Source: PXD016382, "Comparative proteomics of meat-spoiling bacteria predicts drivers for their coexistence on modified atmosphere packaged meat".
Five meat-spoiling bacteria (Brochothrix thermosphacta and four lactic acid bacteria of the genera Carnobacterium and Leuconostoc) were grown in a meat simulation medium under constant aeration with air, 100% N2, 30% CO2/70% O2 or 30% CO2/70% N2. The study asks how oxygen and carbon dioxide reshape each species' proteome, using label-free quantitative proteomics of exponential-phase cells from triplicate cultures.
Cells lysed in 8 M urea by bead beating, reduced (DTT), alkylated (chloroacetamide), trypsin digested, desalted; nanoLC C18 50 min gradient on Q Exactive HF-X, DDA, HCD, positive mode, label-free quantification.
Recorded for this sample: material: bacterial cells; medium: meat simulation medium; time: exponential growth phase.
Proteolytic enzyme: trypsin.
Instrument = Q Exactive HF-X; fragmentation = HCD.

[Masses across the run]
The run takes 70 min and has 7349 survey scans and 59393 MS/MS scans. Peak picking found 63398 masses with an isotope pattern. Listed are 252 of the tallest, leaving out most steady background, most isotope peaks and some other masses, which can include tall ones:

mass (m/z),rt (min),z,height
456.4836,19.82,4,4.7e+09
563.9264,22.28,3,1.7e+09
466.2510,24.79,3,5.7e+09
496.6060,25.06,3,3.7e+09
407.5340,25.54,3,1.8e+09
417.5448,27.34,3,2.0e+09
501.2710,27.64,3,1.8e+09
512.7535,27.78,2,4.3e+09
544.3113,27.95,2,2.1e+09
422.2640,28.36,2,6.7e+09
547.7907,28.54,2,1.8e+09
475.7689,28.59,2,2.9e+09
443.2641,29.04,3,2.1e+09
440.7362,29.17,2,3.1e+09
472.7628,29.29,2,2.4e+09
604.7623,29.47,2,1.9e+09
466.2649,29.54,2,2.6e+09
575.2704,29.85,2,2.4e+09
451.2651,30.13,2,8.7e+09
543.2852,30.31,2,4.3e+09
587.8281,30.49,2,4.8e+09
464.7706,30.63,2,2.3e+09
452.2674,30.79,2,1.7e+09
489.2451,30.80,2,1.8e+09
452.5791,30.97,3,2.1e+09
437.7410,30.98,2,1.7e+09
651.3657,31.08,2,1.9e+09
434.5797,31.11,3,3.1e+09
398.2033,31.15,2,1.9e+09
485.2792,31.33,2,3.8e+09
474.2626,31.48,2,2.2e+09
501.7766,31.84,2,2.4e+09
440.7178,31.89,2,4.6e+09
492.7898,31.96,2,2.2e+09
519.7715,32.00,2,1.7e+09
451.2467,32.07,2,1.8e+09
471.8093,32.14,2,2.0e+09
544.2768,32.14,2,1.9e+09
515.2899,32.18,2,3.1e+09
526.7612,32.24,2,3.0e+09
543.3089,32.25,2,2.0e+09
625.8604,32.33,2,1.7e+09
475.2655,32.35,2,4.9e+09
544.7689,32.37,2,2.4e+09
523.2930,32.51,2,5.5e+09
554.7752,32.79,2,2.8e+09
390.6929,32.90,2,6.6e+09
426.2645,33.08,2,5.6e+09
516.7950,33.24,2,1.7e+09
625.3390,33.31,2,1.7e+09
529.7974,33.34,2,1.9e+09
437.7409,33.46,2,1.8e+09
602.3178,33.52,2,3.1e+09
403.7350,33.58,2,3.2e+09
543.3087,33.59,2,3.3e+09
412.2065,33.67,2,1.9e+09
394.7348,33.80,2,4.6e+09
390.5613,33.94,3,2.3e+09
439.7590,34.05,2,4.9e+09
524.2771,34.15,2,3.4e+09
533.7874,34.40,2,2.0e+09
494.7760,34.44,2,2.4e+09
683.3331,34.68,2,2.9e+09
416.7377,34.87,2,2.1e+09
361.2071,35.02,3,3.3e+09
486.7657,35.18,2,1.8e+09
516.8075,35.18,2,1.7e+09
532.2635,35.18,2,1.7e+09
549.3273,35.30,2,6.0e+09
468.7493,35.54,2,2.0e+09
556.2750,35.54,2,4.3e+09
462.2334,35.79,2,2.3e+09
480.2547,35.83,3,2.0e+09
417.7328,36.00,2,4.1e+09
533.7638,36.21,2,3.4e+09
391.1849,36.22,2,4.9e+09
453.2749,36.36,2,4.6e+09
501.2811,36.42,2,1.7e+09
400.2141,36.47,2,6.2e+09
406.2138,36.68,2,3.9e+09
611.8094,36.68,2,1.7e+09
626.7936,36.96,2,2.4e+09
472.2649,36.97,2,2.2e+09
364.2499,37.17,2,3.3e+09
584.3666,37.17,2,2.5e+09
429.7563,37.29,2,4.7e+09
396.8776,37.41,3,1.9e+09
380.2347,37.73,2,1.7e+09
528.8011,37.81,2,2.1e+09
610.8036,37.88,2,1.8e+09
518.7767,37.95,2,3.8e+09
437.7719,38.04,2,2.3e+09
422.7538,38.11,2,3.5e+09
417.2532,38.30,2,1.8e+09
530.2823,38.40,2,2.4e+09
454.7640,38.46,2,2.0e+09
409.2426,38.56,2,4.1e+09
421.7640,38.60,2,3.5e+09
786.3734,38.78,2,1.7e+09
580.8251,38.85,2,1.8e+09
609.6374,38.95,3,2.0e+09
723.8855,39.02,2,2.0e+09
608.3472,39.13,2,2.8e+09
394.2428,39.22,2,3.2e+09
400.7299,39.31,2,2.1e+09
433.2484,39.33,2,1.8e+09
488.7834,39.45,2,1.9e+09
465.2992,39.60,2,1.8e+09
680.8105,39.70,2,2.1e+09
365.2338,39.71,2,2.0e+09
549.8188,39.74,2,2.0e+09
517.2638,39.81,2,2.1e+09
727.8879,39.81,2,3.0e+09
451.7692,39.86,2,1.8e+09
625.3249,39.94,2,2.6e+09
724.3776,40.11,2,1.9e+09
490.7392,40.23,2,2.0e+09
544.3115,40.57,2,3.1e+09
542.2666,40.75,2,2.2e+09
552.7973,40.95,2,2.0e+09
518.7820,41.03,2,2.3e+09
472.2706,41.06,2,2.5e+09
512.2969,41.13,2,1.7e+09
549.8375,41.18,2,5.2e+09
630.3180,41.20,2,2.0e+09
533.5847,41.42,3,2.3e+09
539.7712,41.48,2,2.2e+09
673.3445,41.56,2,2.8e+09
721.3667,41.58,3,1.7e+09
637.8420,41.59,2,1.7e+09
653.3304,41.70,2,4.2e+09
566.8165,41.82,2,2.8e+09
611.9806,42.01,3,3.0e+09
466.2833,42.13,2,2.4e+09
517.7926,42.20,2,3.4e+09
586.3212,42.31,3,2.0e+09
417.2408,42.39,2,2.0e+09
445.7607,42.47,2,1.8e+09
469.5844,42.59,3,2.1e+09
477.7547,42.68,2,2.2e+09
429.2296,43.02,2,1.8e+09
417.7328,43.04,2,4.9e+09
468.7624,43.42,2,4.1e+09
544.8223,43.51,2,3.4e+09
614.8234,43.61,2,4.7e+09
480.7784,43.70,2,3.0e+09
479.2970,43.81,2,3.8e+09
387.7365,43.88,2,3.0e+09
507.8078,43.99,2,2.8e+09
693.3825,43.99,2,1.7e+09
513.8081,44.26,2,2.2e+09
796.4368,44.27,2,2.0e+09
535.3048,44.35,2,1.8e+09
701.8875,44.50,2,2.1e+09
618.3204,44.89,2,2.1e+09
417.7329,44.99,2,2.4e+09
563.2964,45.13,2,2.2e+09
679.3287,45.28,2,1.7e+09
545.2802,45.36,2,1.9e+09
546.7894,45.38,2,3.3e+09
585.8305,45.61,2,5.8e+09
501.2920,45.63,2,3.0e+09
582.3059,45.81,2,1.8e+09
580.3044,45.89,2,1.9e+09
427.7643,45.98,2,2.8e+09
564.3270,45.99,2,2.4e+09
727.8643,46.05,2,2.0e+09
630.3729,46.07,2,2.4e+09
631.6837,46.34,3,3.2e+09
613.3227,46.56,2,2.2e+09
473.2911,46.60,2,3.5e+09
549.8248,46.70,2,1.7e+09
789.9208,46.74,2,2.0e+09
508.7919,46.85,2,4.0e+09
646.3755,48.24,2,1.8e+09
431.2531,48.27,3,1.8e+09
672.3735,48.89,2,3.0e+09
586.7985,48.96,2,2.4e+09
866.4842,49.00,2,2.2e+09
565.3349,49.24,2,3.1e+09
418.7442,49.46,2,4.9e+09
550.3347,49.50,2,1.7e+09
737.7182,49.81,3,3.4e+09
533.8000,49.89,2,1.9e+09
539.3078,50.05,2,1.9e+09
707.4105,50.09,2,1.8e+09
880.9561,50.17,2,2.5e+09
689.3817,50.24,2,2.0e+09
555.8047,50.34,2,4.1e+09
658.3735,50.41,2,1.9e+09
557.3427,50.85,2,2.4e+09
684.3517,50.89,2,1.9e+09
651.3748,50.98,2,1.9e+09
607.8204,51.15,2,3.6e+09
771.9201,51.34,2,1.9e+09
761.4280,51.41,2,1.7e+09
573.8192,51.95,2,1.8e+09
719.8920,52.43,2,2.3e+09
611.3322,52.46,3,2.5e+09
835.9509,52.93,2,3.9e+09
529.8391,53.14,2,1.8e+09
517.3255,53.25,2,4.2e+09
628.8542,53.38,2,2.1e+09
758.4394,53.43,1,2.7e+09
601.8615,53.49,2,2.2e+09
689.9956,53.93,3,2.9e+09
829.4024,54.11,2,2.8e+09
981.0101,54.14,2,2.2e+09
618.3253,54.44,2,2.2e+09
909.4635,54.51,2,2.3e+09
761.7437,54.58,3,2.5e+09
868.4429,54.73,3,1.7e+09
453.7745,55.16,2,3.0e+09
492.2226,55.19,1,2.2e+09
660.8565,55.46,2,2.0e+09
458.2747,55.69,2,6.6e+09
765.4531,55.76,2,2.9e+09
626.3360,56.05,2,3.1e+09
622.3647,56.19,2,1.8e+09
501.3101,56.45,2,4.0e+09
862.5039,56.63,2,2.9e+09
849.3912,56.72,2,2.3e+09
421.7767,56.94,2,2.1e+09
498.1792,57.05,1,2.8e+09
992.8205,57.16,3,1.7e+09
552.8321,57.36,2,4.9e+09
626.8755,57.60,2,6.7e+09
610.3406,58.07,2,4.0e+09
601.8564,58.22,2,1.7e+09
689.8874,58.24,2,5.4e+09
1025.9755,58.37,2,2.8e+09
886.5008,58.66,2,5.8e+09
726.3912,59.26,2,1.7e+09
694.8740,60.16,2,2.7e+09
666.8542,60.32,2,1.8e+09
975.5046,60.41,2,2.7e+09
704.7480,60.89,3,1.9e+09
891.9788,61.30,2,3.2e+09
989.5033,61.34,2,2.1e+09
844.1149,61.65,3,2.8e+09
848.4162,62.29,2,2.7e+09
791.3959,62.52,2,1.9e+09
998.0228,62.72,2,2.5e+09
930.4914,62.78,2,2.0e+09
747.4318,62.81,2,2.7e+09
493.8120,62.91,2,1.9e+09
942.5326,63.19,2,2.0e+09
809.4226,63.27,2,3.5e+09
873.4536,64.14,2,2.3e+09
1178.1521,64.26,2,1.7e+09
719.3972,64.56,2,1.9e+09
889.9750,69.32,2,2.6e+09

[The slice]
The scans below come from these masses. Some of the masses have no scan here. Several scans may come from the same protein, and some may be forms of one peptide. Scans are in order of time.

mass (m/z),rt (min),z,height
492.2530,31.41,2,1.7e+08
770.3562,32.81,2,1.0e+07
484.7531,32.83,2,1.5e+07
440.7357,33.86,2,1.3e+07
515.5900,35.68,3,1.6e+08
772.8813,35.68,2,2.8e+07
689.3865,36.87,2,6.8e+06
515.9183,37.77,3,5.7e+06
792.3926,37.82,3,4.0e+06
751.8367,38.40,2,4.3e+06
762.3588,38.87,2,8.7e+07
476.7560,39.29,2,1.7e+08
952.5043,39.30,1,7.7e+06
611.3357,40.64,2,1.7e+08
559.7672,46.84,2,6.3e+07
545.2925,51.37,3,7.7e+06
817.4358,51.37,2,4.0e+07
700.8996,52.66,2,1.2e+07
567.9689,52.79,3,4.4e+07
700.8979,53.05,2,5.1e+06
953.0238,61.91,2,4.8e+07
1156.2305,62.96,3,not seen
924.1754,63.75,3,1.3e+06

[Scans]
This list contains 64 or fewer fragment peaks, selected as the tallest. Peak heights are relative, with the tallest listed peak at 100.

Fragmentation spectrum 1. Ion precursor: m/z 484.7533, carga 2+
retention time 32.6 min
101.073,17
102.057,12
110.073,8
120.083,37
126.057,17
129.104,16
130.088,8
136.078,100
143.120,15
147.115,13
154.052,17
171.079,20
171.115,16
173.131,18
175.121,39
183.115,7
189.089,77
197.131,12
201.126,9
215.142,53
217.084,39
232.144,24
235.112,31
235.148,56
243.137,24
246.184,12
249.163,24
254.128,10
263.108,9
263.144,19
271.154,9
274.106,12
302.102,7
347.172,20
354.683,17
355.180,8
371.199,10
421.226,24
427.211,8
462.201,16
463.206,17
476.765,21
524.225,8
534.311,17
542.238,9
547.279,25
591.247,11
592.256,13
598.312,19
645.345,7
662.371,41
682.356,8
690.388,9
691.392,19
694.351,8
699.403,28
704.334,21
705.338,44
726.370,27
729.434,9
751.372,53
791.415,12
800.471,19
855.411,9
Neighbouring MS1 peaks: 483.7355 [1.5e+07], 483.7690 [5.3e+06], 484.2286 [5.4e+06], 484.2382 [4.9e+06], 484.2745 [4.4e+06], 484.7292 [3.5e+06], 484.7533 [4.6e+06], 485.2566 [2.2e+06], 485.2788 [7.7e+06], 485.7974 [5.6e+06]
Assignments: 101.073: immonium Q; 102.057: immonium E; 136.078: immonium Y; 175.121: y1; 215.142: a2; 243.137: b2; 355.180: y5-NH3++; 371.199: b3; 421.226: y3-CH4SO; 534.311: y4-CH4SO; 598.312: y4; 662.371: y5-CH4SO; 726.370: y5; 791.415: y6-CH4SO; 855.411: y6
Proposed peptide: LEQIYM[Oxidation]R
Probability: 0.98

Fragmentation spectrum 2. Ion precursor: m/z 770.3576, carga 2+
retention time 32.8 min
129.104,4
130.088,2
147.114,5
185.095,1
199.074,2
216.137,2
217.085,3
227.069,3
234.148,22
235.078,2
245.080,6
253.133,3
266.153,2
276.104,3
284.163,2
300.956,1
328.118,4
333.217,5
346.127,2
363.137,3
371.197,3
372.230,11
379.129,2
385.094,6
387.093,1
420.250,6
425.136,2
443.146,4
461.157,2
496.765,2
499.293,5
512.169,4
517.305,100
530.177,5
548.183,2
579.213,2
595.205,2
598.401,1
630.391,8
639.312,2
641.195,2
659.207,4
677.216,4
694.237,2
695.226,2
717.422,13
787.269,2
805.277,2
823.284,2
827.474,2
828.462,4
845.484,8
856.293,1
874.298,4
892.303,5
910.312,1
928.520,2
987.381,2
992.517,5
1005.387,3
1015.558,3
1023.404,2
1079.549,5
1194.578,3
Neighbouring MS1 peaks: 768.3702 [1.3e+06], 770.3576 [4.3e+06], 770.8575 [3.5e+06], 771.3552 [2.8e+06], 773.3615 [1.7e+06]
Assignments: 129.104: y1-H2O; 130.088: y1-NH3; 147.114: y1; 185.095: internal PS; 216.137: y2-H2O; 217.085: a2; 227.069: b2-H2O; 234.148: y2; 235.078: internal SM[Oxidation]; 245.080: b2; 266.153: internal PSV-H2O; 276.104: internal M[Oxidation]Q; 284.163: internal PSV; 328.118: b3-H2O; 333.217: y3; 346.127: b3; 363.137: internal SM[Oxidation]Q; 371.197: internal PSVS; 420.250: y4; 443.146: b4-H2O; 461.157: b4; 496.765: y9++; 499.293: y5-H2O; 517.305: y5; 530.177: b5-H2O; 548.183: b5; 630.391: y6; 639.312: y12-H2O++; 677.216: b6-H2O; 695.226: b6; 717.422: y7; 805.277: b7-H2O; 823.284: b7; 827.474: y8-H2O; 828.462: y8-NH3; 845.484: y8; 892.303: b8-H2O; 910.312: b8; 928.520: y9-CH4SO; 992.517: y9; 1005.387: b9-H2O; 1015.558: y10-CH4SO; 1023.404: b9; 1079.549: y10; 1194.578: y11
Proposed peptide: EDTDSM[Oxidation]QSIPSVSK
Probability: 0.99

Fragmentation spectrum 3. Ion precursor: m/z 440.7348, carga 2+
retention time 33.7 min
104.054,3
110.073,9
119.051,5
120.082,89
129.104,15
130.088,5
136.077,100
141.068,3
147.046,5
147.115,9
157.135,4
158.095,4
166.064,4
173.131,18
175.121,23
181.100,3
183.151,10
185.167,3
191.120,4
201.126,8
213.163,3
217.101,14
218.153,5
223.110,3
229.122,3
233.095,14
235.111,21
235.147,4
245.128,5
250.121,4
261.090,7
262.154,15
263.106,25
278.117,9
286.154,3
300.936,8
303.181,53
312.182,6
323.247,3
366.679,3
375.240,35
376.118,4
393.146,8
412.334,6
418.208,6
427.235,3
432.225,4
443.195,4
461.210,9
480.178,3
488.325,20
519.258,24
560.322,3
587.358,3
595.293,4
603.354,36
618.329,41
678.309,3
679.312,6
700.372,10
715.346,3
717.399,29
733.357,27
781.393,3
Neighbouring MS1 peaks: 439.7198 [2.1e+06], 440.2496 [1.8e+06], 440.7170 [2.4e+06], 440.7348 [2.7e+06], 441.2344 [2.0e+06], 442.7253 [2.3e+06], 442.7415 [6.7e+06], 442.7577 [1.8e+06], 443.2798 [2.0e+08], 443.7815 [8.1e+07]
Assignments: 136.077: immonium Y; 158.095: y1-NH3; 175.121: y1; 245.128: y2-NH3; 250.121: a2; 261.090: b2-NH3; 262.154: y2; 278.117: b2; 375.240: y3; 376.118: b3-NH3; 393.146: b3; 432.225: p-NH3++; 488.325: y4; 603.354: y5; 700.372: y6-NH3; 717.399: y6
Proposed peptide: YNDIISR
Probability: 0.99
Apparently also in the isolation window: FDVTDQR/2 at m/z 440.72, with 263.106: b2; 303.181: y2; 418.208: y3; 519.258: y4; 618.329: y5; 733.357: y6

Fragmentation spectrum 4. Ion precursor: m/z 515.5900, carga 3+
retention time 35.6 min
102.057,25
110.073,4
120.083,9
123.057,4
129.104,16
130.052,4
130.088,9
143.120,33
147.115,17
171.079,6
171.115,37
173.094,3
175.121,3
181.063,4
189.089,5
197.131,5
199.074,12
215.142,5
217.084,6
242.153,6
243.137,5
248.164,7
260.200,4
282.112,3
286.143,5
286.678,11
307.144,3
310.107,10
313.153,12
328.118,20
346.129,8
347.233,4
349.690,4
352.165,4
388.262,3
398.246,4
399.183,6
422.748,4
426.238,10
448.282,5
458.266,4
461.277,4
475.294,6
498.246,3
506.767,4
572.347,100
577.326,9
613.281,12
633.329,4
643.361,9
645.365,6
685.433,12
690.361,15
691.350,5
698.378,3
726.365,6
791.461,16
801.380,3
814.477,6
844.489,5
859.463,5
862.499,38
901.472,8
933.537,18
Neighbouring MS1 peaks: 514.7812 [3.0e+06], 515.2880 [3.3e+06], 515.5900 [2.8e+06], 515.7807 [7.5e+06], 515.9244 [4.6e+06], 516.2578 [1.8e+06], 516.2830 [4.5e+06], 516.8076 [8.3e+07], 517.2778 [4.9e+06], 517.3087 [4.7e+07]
Assignments: 102.057: immonium E; 110.073: immonium H; 120.083: immonium F; 129.104: y1-H2O; 130.088: y1-NH3; 147.115: y1; 248.164: y2; 307.144: b5++; 347.233: y3; 399.183: b3; 461.277: y4; 613.281: b5; 633.329: y6; 726.365: b6; 801.380: y8-H2O
Proposed peptide: FNHVDLEGGDNVTK
Probability: 0.90
Apparently also in the isolation window: ESELPSGAIK/2 at m/z 515.78, with 217.084: b2; 260.200: y2; 346.129: b3; 388.262: y4; 475.294: y5; 572.347: y6; 685.433: y7; 814.477: y8

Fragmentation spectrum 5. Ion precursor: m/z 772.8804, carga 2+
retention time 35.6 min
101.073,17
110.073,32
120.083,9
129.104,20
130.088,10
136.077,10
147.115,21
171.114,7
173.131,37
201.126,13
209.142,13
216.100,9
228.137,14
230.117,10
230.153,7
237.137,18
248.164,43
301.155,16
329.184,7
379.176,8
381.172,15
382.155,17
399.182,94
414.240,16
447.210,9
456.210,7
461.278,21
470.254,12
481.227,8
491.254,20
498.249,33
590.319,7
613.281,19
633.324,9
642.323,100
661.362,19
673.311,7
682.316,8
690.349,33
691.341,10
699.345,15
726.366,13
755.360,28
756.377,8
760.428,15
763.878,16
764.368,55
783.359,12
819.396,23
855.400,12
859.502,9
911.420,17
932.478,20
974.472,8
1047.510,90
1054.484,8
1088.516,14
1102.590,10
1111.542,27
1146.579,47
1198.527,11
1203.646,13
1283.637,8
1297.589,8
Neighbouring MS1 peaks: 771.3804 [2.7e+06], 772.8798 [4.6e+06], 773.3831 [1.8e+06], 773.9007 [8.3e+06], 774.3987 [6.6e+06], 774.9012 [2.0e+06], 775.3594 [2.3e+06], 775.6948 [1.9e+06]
Same neutral mass as scan 4, in a different charge state and at about the same time. Recurring here: that scan's b3, b5, b6, y1, y2, y4 and y6.
Assignments: 110.073: immonium H; 120.083: immonium F; 129.104: y1-H2O; 130.088: y1-NH3; 147.115: y1; 173.131: internal VT-CO; 201.126: internal VT; 209.142: internal HV-CO; 230.153: y2-H2O; 237.137: internal HV; 248.164: y2; 381.172: b3-H2O; 382.155: b3-NH3; 399.182: b3; 461.278: y4; 470.254: a4; 481.227: b4-NH3; 498.249: b4; 613.281: b5; 633.324: y6; 642.323: y12++; 690.349: y7; 699.345: y13++; 726.366: b6; 763.878: p-H2O++; 764.368: p-NH3++; 819.396: y8; 932.478: y9; 1047.510: y10; 1146.579: y11; 1198.527: b11; 1283.637: y12; 1297.589: b12
Proposed peptide: FNHVDLEGGDNVTK
Probability: 0.99

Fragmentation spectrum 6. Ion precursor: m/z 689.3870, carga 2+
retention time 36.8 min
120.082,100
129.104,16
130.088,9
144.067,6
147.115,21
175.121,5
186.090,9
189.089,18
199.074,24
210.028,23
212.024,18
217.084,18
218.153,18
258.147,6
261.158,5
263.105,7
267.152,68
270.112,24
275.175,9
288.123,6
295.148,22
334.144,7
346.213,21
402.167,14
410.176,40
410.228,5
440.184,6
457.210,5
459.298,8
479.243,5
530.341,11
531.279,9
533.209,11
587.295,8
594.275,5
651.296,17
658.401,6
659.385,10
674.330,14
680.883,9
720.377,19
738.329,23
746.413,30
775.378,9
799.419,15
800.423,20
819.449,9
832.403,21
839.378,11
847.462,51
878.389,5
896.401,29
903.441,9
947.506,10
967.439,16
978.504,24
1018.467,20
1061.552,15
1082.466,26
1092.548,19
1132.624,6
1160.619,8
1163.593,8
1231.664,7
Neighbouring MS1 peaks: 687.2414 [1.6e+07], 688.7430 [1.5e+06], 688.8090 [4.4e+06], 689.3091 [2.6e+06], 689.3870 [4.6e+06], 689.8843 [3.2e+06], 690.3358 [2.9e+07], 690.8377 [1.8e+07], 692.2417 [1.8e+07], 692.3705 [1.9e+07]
Assignments: 129.104: y1-H2O; 130.088: y1-NH3; 147.115: y1; 218.153: y2; 410.228: b7++; 531.279: b9++; 658.401: y6; 720.377: b6; 819.449: b7; 947.506: b8; 1061.552: b9; 1132.624: a10; 1160.619: b10; 1231.664: b11
Proposed peptide: RITYADVQNVAK
Probability: 0.90
Apparently also in the isolation window: DTANMTSEALAQK/2 at m/z 690.33, with 217.084: b2; 275.175: y2; 288.123: b3; 346.213: y3; 402.167: b4; 459.298: y4; 530.341: y5; 533.209: b5; 659.385: y6; 746.413: y7; 847.462: y8; 978.504: y9; 1092.548: y10; 1163.593: y11

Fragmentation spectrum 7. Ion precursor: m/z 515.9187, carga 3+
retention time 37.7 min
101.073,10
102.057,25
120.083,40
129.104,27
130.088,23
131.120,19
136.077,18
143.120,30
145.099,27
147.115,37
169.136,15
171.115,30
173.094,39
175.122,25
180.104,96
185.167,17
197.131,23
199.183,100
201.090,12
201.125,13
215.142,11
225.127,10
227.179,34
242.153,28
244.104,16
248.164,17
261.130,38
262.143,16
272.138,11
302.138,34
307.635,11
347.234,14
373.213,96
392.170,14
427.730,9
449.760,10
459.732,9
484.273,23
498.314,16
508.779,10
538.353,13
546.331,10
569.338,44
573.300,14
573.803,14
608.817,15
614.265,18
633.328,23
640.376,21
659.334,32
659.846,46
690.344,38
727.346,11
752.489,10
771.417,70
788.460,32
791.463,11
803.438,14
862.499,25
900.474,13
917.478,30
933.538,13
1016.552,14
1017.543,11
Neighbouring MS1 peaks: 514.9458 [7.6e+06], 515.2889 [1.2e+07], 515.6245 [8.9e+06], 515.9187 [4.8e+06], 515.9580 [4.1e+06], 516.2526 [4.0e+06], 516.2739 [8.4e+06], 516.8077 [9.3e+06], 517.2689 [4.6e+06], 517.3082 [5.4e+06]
Against scan 4, the neutral mass is about 0.99 Da heavier. Shared peaks include scan 4's y1, y2, y3 and y6. Moved by the same mass, divided by the ion's charge: scan 4's b5 to 614.265, b5++ to 307.635, b6 to 727.346.
Assignments: 102.057: immonium E; 120.083: immonium F; 129.104: y1-H2O; 130.088: y1-NH3; 147.115: y1; 248.164: y2; 307.635: b5++; 347.234: y3; 614.265: b5; 633.328: y6; 690.344: y7; 727.346: b6
Proposed peptide: FN[Deamidated]HVDLEGGDNVTK
Probability: 0.85
Not ruled out: something unlisted (confidence 0.15)

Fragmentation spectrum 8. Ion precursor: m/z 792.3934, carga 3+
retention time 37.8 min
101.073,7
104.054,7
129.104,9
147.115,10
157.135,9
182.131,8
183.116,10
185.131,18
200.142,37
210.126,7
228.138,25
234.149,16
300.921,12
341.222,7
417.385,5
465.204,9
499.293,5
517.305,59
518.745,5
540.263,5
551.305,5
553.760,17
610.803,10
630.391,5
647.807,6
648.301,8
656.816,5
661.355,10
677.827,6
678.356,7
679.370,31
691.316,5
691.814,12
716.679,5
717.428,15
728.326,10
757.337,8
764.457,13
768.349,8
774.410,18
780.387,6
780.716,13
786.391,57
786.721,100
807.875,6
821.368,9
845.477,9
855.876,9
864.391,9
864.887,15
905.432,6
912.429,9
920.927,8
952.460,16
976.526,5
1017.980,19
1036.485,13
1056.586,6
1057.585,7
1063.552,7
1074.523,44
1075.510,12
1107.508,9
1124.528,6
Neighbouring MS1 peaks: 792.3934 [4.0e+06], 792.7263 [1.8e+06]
Compared with scan 2, the neutral mass is about 835.46 Da heavier. Recurring here: that scan's y1, y2, y5, y6, y7 and y8.
Assignments: 101.073: a1; 104.054: immonium M; 129.104: y1-H2O; 147.115: y1; 200.142: a2; 210.126: b2-H2O; 228.138: b2; 234.149: y2; 341.222: b3; 499.293: y5-H2O; 517.305: y5; 540.263: b9-NH3++; 630.391: y6; 647.807: b11-H2O++; 648.301: b11-NH3++; 656.816: b11++; 678.356: b6-H2O; 691.316: b12-H2O++; 691.814: b12-NH3++; 716.679: y19+++; 717.428: y7; 757.337: b13-NH3++; 786.391: p-H2O+++; 786.721: p-NH3+++; 821.368: b14-NH3++; 845.477: y8; 864.391: b15-H2O++; 864.887: b15-NH3++; 920.927: b16-H2O++; 952.460: y17++; 976.526: y9; 1017.980: y18++; 1063.552: y10; 1074.523: y19++
Proposed peptide: QVIMSHREDTDSMQSIPSVSK
Probability: 0.99

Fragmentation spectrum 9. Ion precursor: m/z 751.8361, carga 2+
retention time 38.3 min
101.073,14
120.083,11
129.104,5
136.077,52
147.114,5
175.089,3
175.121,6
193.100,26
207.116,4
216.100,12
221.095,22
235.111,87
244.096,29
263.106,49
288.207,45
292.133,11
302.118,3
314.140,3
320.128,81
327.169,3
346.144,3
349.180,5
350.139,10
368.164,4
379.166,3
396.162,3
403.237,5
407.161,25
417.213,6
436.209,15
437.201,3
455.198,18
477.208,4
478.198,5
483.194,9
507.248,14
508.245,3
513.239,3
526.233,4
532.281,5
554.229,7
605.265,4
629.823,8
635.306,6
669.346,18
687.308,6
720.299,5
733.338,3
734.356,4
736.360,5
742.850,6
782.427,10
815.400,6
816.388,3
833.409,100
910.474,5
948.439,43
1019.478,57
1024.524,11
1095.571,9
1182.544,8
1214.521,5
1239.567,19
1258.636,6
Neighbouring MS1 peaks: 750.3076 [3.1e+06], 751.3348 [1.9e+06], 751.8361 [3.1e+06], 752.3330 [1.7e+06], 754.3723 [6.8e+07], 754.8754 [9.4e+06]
Assignments: 101.073: immonium Q; 120.083: immonium F; 129.104: y1-H2O; 136.077: immonium Y; 147.114: y1; 193.100: internal GY-CO; 221.095: internal GY; 235.111: a2; 263.106: b2; 292.133: a3; 302.118: b3-H2O; 314.140: internal DPT; 320.128: b3; 327.169: internal PTQ; 349.180: y3; 350.139: internal YAD; 368.164: internal FGY; 407.161: internal GYAD; 417.213: y8++; 436.209: y4; 455.198: a4; 483.194: b4; 507.248: y5; 526.233: a5; 554.229: b5; 635.306: y6; 736.360: y7; 815.400: y8-H2O; 816.388: y8-NH3; 833.409: y8; 948.439: y9; 1019.478: y10; 1182.544: y11; 1239.567: y12
Proposed peptide: DFGYADPTQASSDK picked at isotope +1
Probability: 0.99

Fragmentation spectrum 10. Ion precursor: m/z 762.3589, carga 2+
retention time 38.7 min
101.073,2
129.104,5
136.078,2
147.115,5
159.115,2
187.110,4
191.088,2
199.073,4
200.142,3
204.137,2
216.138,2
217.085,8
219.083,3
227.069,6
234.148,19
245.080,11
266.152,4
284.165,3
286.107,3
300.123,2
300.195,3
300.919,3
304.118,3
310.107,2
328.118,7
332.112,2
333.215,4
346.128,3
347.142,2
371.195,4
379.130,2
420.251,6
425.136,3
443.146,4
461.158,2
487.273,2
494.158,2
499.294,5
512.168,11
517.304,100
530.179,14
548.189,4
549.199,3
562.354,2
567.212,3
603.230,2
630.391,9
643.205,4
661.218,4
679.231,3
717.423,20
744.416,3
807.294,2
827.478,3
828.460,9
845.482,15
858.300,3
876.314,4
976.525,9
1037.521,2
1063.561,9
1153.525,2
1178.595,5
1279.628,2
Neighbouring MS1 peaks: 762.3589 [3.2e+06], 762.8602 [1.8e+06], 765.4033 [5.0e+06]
Against scan 2, this peptide measures about 16.00 Da lighter. Shared peaks include scan 2's y1, y2, y3, y4, y5, y6, y7 and y8. Moved by the same mass: scan 2's b6 to 679.231, b7 to 807.294, y9 to 976.525, y10 to 1063.561, y11 to 1178.595.
Assignments: 101.073: immonium Q; 129.104: y1-H2O; 147.115: y1; 159.115: internal SV-CO; 187.110: internal SV; 191.088: internal SM-CO; 216.138: y2-H2O; 217.085: a2; 219.083: internal SM; 227.069: b2-H2O; 234.148: y2; 245.080: b2; 266.152: internal PSV-H2O; 284.165: internal PSV; 286.107: internal TDS-H2O; 304.118: internal TDS; 328.118: b3-H2O; 332.112: internal DTD; 333.215: y3; 346.128: b3; 347.142: internal SMQ; 371.195: internal PSVS; 420.251: y4; 443.146: b4-H2O; 461.158: b4; 499.294: y5-H2O; 517.304: y5; 530.179: b5-H2O; 548.189: b5; 630.391: y6; 661.218: b6-H2O; 679.231: b6; 717.423: y7; 807.294: b7; 827.478: y8-H2O; 828.460: y8-NH3; 845.482: y8; 876.314: b8-H2O; 976.525: y9; 1063.561: y10; 1178.595: y11; 1279.628: y12
Proposed peptide: EDTDSMQSIPSVSK
Probability: 0.99

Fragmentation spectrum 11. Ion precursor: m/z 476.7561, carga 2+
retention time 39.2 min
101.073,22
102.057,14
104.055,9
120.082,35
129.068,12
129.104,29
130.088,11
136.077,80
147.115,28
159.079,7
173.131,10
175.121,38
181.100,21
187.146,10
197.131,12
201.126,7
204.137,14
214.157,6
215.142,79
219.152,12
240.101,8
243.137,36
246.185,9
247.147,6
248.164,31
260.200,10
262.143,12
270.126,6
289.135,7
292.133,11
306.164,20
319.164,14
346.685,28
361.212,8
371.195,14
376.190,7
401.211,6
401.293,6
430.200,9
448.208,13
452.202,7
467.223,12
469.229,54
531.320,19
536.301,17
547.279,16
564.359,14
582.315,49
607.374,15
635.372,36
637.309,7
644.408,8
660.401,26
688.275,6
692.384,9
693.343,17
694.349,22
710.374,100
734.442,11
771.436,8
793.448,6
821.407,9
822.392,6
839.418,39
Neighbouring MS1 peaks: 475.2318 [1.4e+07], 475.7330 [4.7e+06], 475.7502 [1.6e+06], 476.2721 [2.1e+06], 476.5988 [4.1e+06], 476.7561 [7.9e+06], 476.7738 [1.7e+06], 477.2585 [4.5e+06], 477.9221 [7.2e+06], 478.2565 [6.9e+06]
Against scan 1, the neutral mass is about 15.99 Da lighter. Recurring here: that scan's b2, b3 and y1. Moved by the same mass: that scan's y4 to 582.315, y5 to 710.374, y6 to 839.418.
Assignments: 101.073: immonium Q; 102.057: immonium E; 104.055: immonium M; 136.077: immonium Y; 175.121: y1; 215.142: a2; 243.137: b2; 289.135: y2-NH3; 306.164: y2; 371.195: b3; 452.202: y3-NH3; 469.229: y3; 582.315: y4; 693.343: y5-NH3; 710.374: y5; 821.407: y6-H2O; 822.392: y6-NH3; 839.418: y6
Proposed peptide: LEQIYMR
Probability: 0.99

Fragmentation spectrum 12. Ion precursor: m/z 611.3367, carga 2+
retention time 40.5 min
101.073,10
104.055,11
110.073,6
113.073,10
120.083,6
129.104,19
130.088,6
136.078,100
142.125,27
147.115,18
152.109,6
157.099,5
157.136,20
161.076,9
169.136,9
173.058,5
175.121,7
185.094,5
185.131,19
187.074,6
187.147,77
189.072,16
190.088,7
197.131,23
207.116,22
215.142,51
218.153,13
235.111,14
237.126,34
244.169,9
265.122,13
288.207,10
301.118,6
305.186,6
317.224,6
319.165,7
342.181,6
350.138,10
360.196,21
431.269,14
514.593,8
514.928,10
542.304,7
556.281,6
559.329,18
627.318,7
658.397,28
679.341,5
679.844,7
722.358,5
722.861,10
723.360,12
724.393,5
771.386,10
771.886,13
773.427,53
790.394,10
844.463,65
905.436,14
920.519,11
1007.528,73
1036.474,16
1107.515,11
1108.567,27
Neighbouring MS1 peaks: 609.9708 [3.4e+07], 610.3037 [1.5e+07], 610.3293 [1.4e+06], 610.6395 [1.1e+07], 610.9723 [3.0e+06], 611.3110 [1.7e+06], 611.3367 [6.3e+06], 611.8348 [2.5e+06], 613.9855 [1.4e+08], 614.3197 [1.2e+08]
Relative to scan 6, the neutral mass is about 156.10 Da lighter. Recurring here: scan 6's y1, y2 and y6.
Assignments: 101.073: immonium Q; 129.104: y1-H2O; 130.088: y1-NH3; 136.078: immonium Y; 147.115: y1; 187.074: internal AD; 187.147: a2; 197.131: b2-H2O; 207.116: internal YA-CO; 215.142: b2; 218.153: y2; 235.111: internal YA; 237.126: internal TY-CO; 265.122: internal TY; 317.224: y3; 342.181: internal VQN; 350.138: internal YAD; 360.196: b3-H2O; 431.269: y4; 542.304: y5-NH3; 559.329: y5; 658.397: y6; 773.427: y7; 844.463: y8; 1007.528: y9; 1108.567: y10
Proposed peptide: ITYADVQNVAK
Probability: 0.99

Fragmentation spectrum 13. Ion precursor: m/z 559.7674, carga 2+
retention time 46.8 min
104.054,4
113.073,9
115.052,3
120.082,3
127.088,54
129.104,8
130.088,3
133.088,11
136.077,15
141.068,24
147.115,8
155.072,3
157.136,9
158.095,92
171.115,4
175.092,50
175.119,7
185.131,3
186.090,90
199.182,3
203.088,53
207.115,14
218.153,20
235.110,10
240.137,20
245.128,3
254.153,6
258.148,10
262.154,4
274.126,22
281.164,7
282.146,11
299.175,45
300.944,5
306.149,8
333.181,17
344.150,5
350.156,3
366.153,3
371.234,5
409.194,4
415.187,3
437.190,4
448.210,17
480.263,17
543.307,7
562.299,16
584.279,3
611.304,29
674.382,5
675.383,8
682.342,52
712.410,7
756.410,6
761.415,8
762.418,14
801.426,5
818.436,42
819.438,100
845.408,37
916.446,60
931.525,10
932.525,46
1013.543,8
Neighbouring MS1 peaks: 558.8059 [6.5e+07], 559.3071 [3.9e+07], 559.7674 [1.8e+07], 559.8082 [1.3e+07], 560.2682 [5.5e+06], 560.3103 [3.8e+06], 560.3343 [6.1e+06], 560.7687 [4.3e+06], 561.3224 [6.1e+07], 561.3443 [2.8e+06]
Assignments: 104.054: immonium M; 120.082: immonium F; 136.077: immonium Y; 158.095: y1-NH3; 175.092: a2; 175.119: y1; 203.088: b2; 245.128: y2-NH3; 262.154: y2; 274.126: b3; 306.149: internal AYA; 350.156: internal AMF; 366.153: internal MAY; 409.194: a4; 437.190: b4; 480.263: y4; 611.304: y5; 682.342: y6; 845.408: y7; 916.446: y8
Proposed peptide: AMAYAMFASR
Probability: 0.99
Apparently also in the isolation window: NAIGSIIDDAK/2 at m/z 558.81, with 147.115: y1; 186.090: b2; 218.153: y2; 299.175: b3; 333.181: y3; 448.210: y4; 674.382: y6; 761.415: y7; 818.436: y8; 931.525: y9

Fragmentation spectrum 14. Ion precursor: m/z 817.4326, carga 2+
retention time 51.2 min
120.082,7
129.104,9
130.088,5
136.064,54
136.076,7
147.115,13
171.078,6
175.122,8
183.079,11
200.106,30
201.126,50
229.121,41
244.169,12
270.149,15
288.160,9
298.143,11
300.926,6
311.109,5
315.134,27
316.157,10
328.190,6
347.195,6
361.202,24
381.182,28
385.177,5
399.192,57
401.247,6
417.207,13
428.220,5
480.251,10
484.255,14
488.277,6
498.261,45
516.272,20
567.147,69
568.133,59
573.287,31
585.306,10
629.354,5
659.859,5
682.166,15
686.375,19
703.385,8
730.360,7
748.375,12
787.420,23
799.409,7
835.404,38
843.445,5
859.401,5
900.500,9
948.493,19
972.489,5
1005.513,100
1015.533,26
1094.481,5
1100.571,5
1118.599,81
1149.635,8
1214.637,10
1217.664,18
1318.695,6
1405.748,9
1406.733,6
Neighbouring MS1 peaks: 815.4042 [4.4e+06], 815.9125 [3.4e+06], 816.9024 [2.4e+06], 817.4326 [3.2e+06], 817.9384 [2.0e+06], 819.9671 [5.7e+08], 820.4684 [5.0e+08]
Assignments: 129.104: y1-H2O; 130.088: y1-NH3; 136.076: immonium Y; 147.115: y1; 201.126: a2; 229.121: b2; 288.160: a3; 298.143: b3-H2O; 316.157: b3; 347.195: y3; 399.192: b4-H2O; 401.247: internal ISTV; 417.207: b4; 484.255: y4; 488.277: a5; 498.261: b5-H2O; 516.272: b5; 585.306: y5; 629.354: b6; 659.859: y12++; 686.375: b7; 703.385: y13++; 730.360: y6-H2O; 748.375: y6; 835.404: y7; 948.493: y8; 1005.513: y9; 1118.599: y10; 1217.664: y11; 1405.748: y13
Proposed peptide: DISTVLGISYTHAEK
Probability: 0.99

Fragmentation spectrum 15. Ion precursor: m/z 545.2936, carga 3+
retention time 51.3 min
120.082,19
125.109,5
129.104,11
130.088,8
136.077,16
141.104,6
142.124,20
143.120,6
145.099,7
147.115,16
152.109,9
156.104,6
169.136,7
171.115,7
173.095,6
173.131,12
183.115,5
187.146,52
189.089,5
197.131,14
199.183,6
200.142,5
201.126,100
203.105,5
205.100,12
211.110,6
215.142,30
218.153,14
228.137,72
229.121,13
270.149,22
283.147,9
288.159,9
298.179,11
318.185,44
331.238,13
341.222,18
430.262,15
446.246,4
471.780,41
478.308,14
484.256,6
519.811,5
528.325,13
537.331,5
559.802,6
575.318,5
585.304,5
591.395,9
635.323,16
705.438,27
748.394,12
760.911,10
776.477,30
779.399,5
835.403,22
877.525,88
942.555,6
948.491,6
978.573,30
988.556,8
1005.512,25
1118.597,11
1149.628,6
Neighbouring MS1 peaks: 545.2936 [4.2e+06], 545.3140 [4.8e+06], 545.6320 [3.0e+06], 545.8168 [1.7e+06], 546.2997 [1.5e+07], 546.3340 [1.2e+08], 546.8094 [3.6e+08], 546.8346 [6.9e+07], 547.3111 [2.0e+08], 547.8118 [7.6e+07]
Same neutral mass as scan 14, in a different charge state and at about the same time. The peaks in common include that scan's b2, y1, y4, y5, y7, y8, y9 and y10.
Assignments: 129.104: y1-H2O; 130.088: y1-NH3; 136.077: immonium Y; 147.115: y1; 201.126: a2; 211.110: b2-H2O; 229.121: b2; 288.159: a3; 484.256: y4; 559.802: y10++; 585.304: y5; 835.403: y7; 948.491: y8; 1005.512: y9; 1118.597: y10
Proposed peptide: DISTVLGISYTHAEK
Probability: 0.98

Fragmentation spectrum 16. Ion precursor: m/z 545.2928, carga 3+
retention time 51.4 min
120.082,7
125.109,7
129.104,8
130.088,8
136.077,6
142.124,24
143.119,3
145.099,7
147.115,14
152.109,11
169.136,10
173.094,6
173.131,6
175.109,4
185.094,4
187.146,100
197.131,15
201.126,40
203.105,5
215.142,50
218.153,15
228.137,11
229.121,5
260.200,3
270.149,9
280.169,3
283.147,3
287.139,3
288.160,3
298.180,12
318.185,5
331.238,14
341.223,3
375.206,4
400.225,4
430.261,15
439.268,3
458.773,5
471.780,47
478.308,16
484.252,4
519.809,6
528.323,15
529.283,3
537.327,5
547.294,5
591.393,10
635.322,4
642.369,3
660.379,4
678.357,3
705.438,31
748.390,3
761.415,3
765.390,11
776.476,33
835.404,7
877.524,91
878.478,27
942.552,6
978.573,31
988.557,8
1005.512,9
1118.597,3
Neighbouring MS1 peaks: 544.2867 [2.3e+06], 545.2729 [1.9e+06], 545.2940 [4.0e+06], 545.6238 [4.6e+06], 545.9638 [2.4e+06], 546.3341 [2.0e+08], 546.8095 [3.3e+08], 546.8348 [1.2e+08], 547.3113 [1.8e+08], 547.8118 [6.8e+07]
The same precursor as scan 15 and at about the same time. The peaks in common include that scan's b2, y1, y4, y7, y9 and y10.
Assignments: 129.104: y1-H2O; 130.088: y1-NH3; 136.077: immonium Y; 147.115: y1; 201.126: a2; 229.121: b2; 288.160: a3; 484.252: y4; 835.404: y7; 1005.512: y9; 1118.597: y10
Proposed peptide: DISTVLGISYTHAEK
Probability: 0.90

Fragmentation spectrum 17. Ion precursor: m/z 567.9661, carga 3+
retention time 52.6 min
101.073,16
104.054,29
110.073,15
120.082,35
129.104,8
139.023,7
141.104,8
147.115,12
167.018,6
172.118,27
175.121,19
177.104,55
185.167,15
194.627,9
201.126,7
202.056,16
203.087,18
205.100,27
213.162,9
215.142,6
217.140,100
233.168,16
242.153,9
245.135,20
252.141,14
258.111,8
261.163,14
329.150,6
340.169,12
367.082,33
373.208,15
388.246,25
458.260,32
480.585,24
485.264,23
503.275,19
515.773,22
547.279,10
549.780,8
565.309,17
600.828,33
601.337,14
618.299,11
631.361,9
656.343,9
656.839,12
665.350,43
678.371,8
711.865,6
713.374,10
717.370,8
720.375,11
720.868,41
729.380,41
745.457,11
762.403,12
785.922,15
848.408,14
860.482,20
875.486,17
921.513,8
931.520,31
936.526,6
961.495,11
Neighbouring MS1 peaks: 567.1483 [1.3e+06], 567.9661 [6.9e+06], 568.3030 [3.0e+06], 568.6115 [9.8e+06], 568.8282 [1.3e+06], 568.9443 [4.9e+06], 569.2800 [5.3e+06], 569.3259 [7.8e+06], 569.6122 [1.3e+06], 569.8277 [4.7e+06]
Assignments: none
Proposed peptide: unknown

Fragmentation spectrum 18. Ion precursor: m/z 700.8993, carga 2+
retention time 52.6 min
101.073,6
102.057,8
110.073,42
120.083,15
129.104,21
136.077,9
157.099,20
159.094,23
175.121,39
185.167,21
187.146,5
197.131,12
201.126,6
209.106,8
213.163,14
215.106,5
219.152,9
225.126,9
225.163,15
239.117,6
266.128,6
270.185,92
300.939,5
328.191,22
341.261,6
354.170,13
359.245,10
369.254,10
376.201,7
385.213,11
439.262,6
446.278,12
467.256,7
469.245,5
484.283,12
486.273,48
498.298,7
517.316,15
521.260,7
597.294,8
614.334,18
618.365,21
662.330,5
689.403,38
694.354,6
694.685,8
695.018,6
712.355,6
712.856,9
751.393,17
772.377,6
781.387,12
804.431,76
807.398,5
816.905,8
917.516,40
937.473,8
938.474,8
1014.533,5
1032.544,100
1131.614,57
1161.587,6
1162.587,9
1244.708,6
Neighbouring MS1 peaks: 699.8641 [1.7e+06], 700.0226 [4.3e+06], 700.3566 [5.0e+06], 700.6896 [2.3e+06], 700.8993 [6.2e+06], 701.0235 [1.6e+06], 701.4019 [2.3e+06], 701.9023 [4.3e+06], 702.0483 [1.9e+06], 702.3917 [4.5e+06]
Assignments: 129.104: a2; 157.099: b2; 175.121: y1; 185.167: internal VI-CO; 213.163: internal VI; 215.106: internal VD; 270.185: b3; 328.191: internal IVD; 341.261: a4; 359.245: y3; 369.254: b4; 446.278: y4; 484.283: b5; 517.316: y5; 614.334: y12-NH3++; 618.365: y6; 689.403: y7; 804.431: y8; 917.516: y9; 1014.533: y10-H2O; 1032.544: y10; 1131.614: y11; 1244.708: y12
Proposed peptide: GVIVDIDATASAIR
Probability: 0.99

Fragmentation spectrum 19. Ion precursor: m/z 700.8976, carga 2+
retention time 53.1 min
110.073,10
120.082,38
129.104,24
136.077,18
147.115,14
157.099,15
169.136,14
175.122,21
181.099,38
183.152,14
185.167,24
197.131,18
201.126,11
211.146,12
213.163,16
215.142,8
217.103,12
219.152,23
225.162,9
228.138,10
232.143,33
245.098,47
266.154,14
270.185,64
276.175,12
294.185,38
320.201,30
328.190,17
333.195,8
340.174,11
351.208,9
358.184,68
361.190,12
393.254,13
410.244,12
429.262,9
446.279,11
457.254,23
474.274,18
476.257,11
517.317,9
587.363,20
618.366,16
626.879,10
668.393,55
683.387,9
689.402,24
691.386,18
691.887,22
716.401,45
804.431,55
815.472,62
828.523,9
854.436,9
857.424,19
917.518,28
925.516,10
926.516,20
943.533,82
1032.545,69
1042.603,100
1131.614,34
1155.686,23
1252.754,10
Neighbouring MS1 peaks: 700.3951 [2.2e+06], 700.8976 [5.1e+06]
The same precursor as scan 18 and at about the same time. The peaks in common include that scan's y4, y5, y6, y7, y8, y9, y10 and y11.
Assignments: 129.104: a2; 157.099: b2; 175.122: y1; 270.185: b3; 328.190: internal IVD; 446.279: y4; 517.317: y5; 618.366: y6; 689.402: y7; 804.431: y8; 917.518: y9; 1032.545: y10; 1131.614: y11
Proposed peptide: GVIVDIDATASAIR
Probability: 0.99
Apparently also in the isolation window: M[Oxidation]PIVQVELLEGR/2 at m/z 700.38, with 232.143: y2; 245.098: b2; 358.184: b3; 361.190: y3; 457.254: b4; 474.274: y4; 716.401: y6; 815.472: y7; 926.516: b8; 943.533: y8; 1042.603: y9; 1155.686: y10

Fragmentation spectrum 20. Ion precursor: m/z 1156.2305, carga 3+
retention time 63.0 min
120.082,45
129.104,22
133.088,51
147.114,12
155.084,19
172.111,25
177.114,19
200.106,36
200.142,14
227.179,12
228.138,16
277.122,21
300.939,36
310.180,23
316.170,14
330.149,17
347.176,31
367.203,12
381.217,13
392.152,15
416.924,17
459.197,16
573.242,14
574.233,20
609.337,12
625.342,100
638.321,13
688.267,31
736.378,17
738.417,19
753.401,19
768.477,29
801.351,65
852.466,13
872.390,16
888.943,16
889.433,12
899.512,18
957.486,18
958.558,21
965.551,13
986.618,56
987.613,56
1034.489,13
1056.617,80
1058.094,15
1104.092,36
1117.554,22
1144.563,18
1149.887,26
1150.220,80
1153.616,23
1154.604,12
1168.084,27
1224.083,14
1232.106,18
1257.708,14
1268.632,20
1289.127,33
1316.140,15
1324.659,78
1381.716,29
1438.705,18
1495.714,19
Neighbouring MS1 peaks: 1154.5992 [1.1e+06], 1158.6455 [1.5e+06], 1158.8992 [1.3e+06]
Assignments: 120.082: immonium F; 129.104: y1-H2O; 147.114: y1; 172.111: a2; 200.106: b2; 200.142: internal NI-CO; 228.138: internal NI; 277.122: internal FE; 310.180: y2; 316.170: internal PFA; 330.149: b3-NH3; 347.176: b3; 381.217: y3; 392.152: internal FED; 459.197: b4-NH3; 573.242: b5-H2O; 625.342: y5; 688.267: b6-NH3; 736.378: y6-NH3; 753.401: y6; 801.351: b7-NH3; 852.466: y7; 872.390: b8-NH3; 888.943: y15++; 965.551: y8; 1117.554: y19++; 1149.887: p-H2O+++; 1150.220: p-NH3+++; 1153.616: y10; 1168.084: y20++; 1232.106: y21++; 1268.632: y11; 1289.127: y22++; 1316.140: y23-NH3++; 1324.659: y23++; 1381.716: y12; 1495.714: y26++
Proposed peptide: QAFEDNIANQTTEQVEEHLDGMIVQPFAYK picked at isotope +1
Probability: 0.95
Not ruled out: QAFEDN[Deamidated]IANQTTEQVEEHLDGMIVQPFAYK (confidence 0.05)

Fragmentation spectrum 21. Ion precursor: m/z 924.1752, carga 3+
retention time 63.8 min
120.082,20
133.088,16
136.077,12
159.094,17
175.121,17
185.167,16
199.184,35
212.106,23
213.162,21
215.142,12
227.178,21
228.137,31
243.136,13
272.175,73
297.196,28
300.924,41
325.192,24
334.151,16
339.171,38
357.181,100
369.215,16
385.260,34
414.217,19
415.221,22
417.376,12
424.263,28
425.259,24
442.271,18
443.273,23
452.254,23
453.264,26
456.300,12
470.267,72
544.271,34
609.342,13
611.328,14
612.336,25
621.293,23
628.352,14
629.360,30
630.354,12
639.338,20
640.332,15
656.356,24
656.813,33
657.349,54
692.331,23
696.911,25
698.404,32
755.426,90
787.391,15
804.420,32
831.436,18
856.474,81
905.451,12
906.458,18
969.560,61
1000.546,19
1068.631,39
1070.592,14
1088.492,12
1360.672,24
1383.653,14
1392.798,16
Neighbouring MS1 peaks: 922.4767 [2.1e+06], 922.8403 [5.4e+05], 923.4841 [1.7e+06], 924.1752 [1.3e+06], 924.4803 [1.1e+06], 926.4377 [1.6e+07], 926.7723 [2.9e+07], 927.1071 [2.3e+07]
Assignments: 120.082: immonium F; 175.121: y1; 212.106: internal PGG; 228.137: internal GGI; 272.175: y2; 325.192: internal PGGI; 385.260: y3; 424.263: internal PGGIV; 456.300: y4; 696.911: y15++; 698.404: y7; 755.426: y8; 831.436: b8; 856.474: y9; 969.560: y10; 1068.631: y11
Proposed peptide: AFDPLSTVNGLNM[Oxidation]PGGIVLTGGNAALPR picked at isotope +2
Probability: 0.65
Not ruled out: AFDPLSTVN[Deamidated]GLNM[Oxidation]PGGIVLTGGNAALPR picked at isotope +1 (confidence 0.20); something unlisted (confidence 0.15)

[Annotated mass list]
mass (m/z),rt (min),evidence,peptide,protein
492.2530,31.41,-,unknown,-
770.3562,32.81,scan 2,EDTDSM[Oxidation]QSIPSVSK,ftsA
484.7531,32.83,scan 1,LEQIYM[Oxidation]R,ftsA
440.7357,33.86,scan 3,YNDIISR,Uncharacterized protein (A0A9Q3SY62)
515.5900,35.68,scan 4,FNHVDLEGGDNVTK,ftsA
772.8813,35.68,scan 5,FNHVDLEGGDNVTK,ftsA
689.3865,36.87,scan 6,RITYADVQNVAK,ftsA
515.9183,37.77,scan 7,FN[Deamidated]HVDLEGGDNVTK,ftsA
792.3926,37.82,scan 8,QVIMSHREDTDSMQSIPSVSK,ftsA
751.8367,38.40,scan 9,DFGYADPTQASSDK picked at isotope +1,ftsA
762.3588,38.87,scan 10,EDTDSMQSIPSVSK,ftsA
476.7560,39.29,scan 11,LEQIYMR,ftsA
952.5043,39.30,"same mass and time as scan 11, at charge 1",LEQIYMR,ftsA
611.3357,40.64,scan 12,ITYADVQNVAK,ftsA
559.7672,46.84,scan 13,AMAYAMFASR,ftsA
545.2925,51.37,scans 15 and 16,DISTVLGISYTHAEK,ftsA
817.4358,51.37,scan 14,DISTVLGISYTHAEK,ftsA
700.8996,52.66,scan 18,GVIVDIDATASAIR,ftsA
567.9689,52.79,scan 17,unknown,-
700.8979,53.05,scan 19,GVIVDIDATASAIR,ftsA
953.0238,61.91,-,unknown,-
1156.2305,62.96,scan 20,QAFEDNIANQTTEQVEEHLDGMIVQPFAYK picked at isotope +1,Uncharacterized protein (A0A9Q3SY62)
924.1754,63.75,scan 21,AFDPLSTVNGLNM[Oxidation]PGGIVLTGGNAALPR picked at isotope +2 (uncertain),ftsA

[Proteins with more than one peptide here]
- Scans 1, 2, 4, 5, 6, 7, 8, 9, 10, 11, 12, 13, 14, 15, 16, 18, 19 and 21: 11 peptides of Cell division protein FtsA (ftsA, A0A9Q3SZT0). These scans cover residues 45-58, 101-112, 226-254, 258-271, 299-333, 364-373 and 383-403 of its 449 residues.
- Scans 3 and 20: 2 peptides of Uncharacterized protein (C122C_0623, A0A9Q3SY62). These scans cover residues 9-38 and 74-80 of its 99 residues.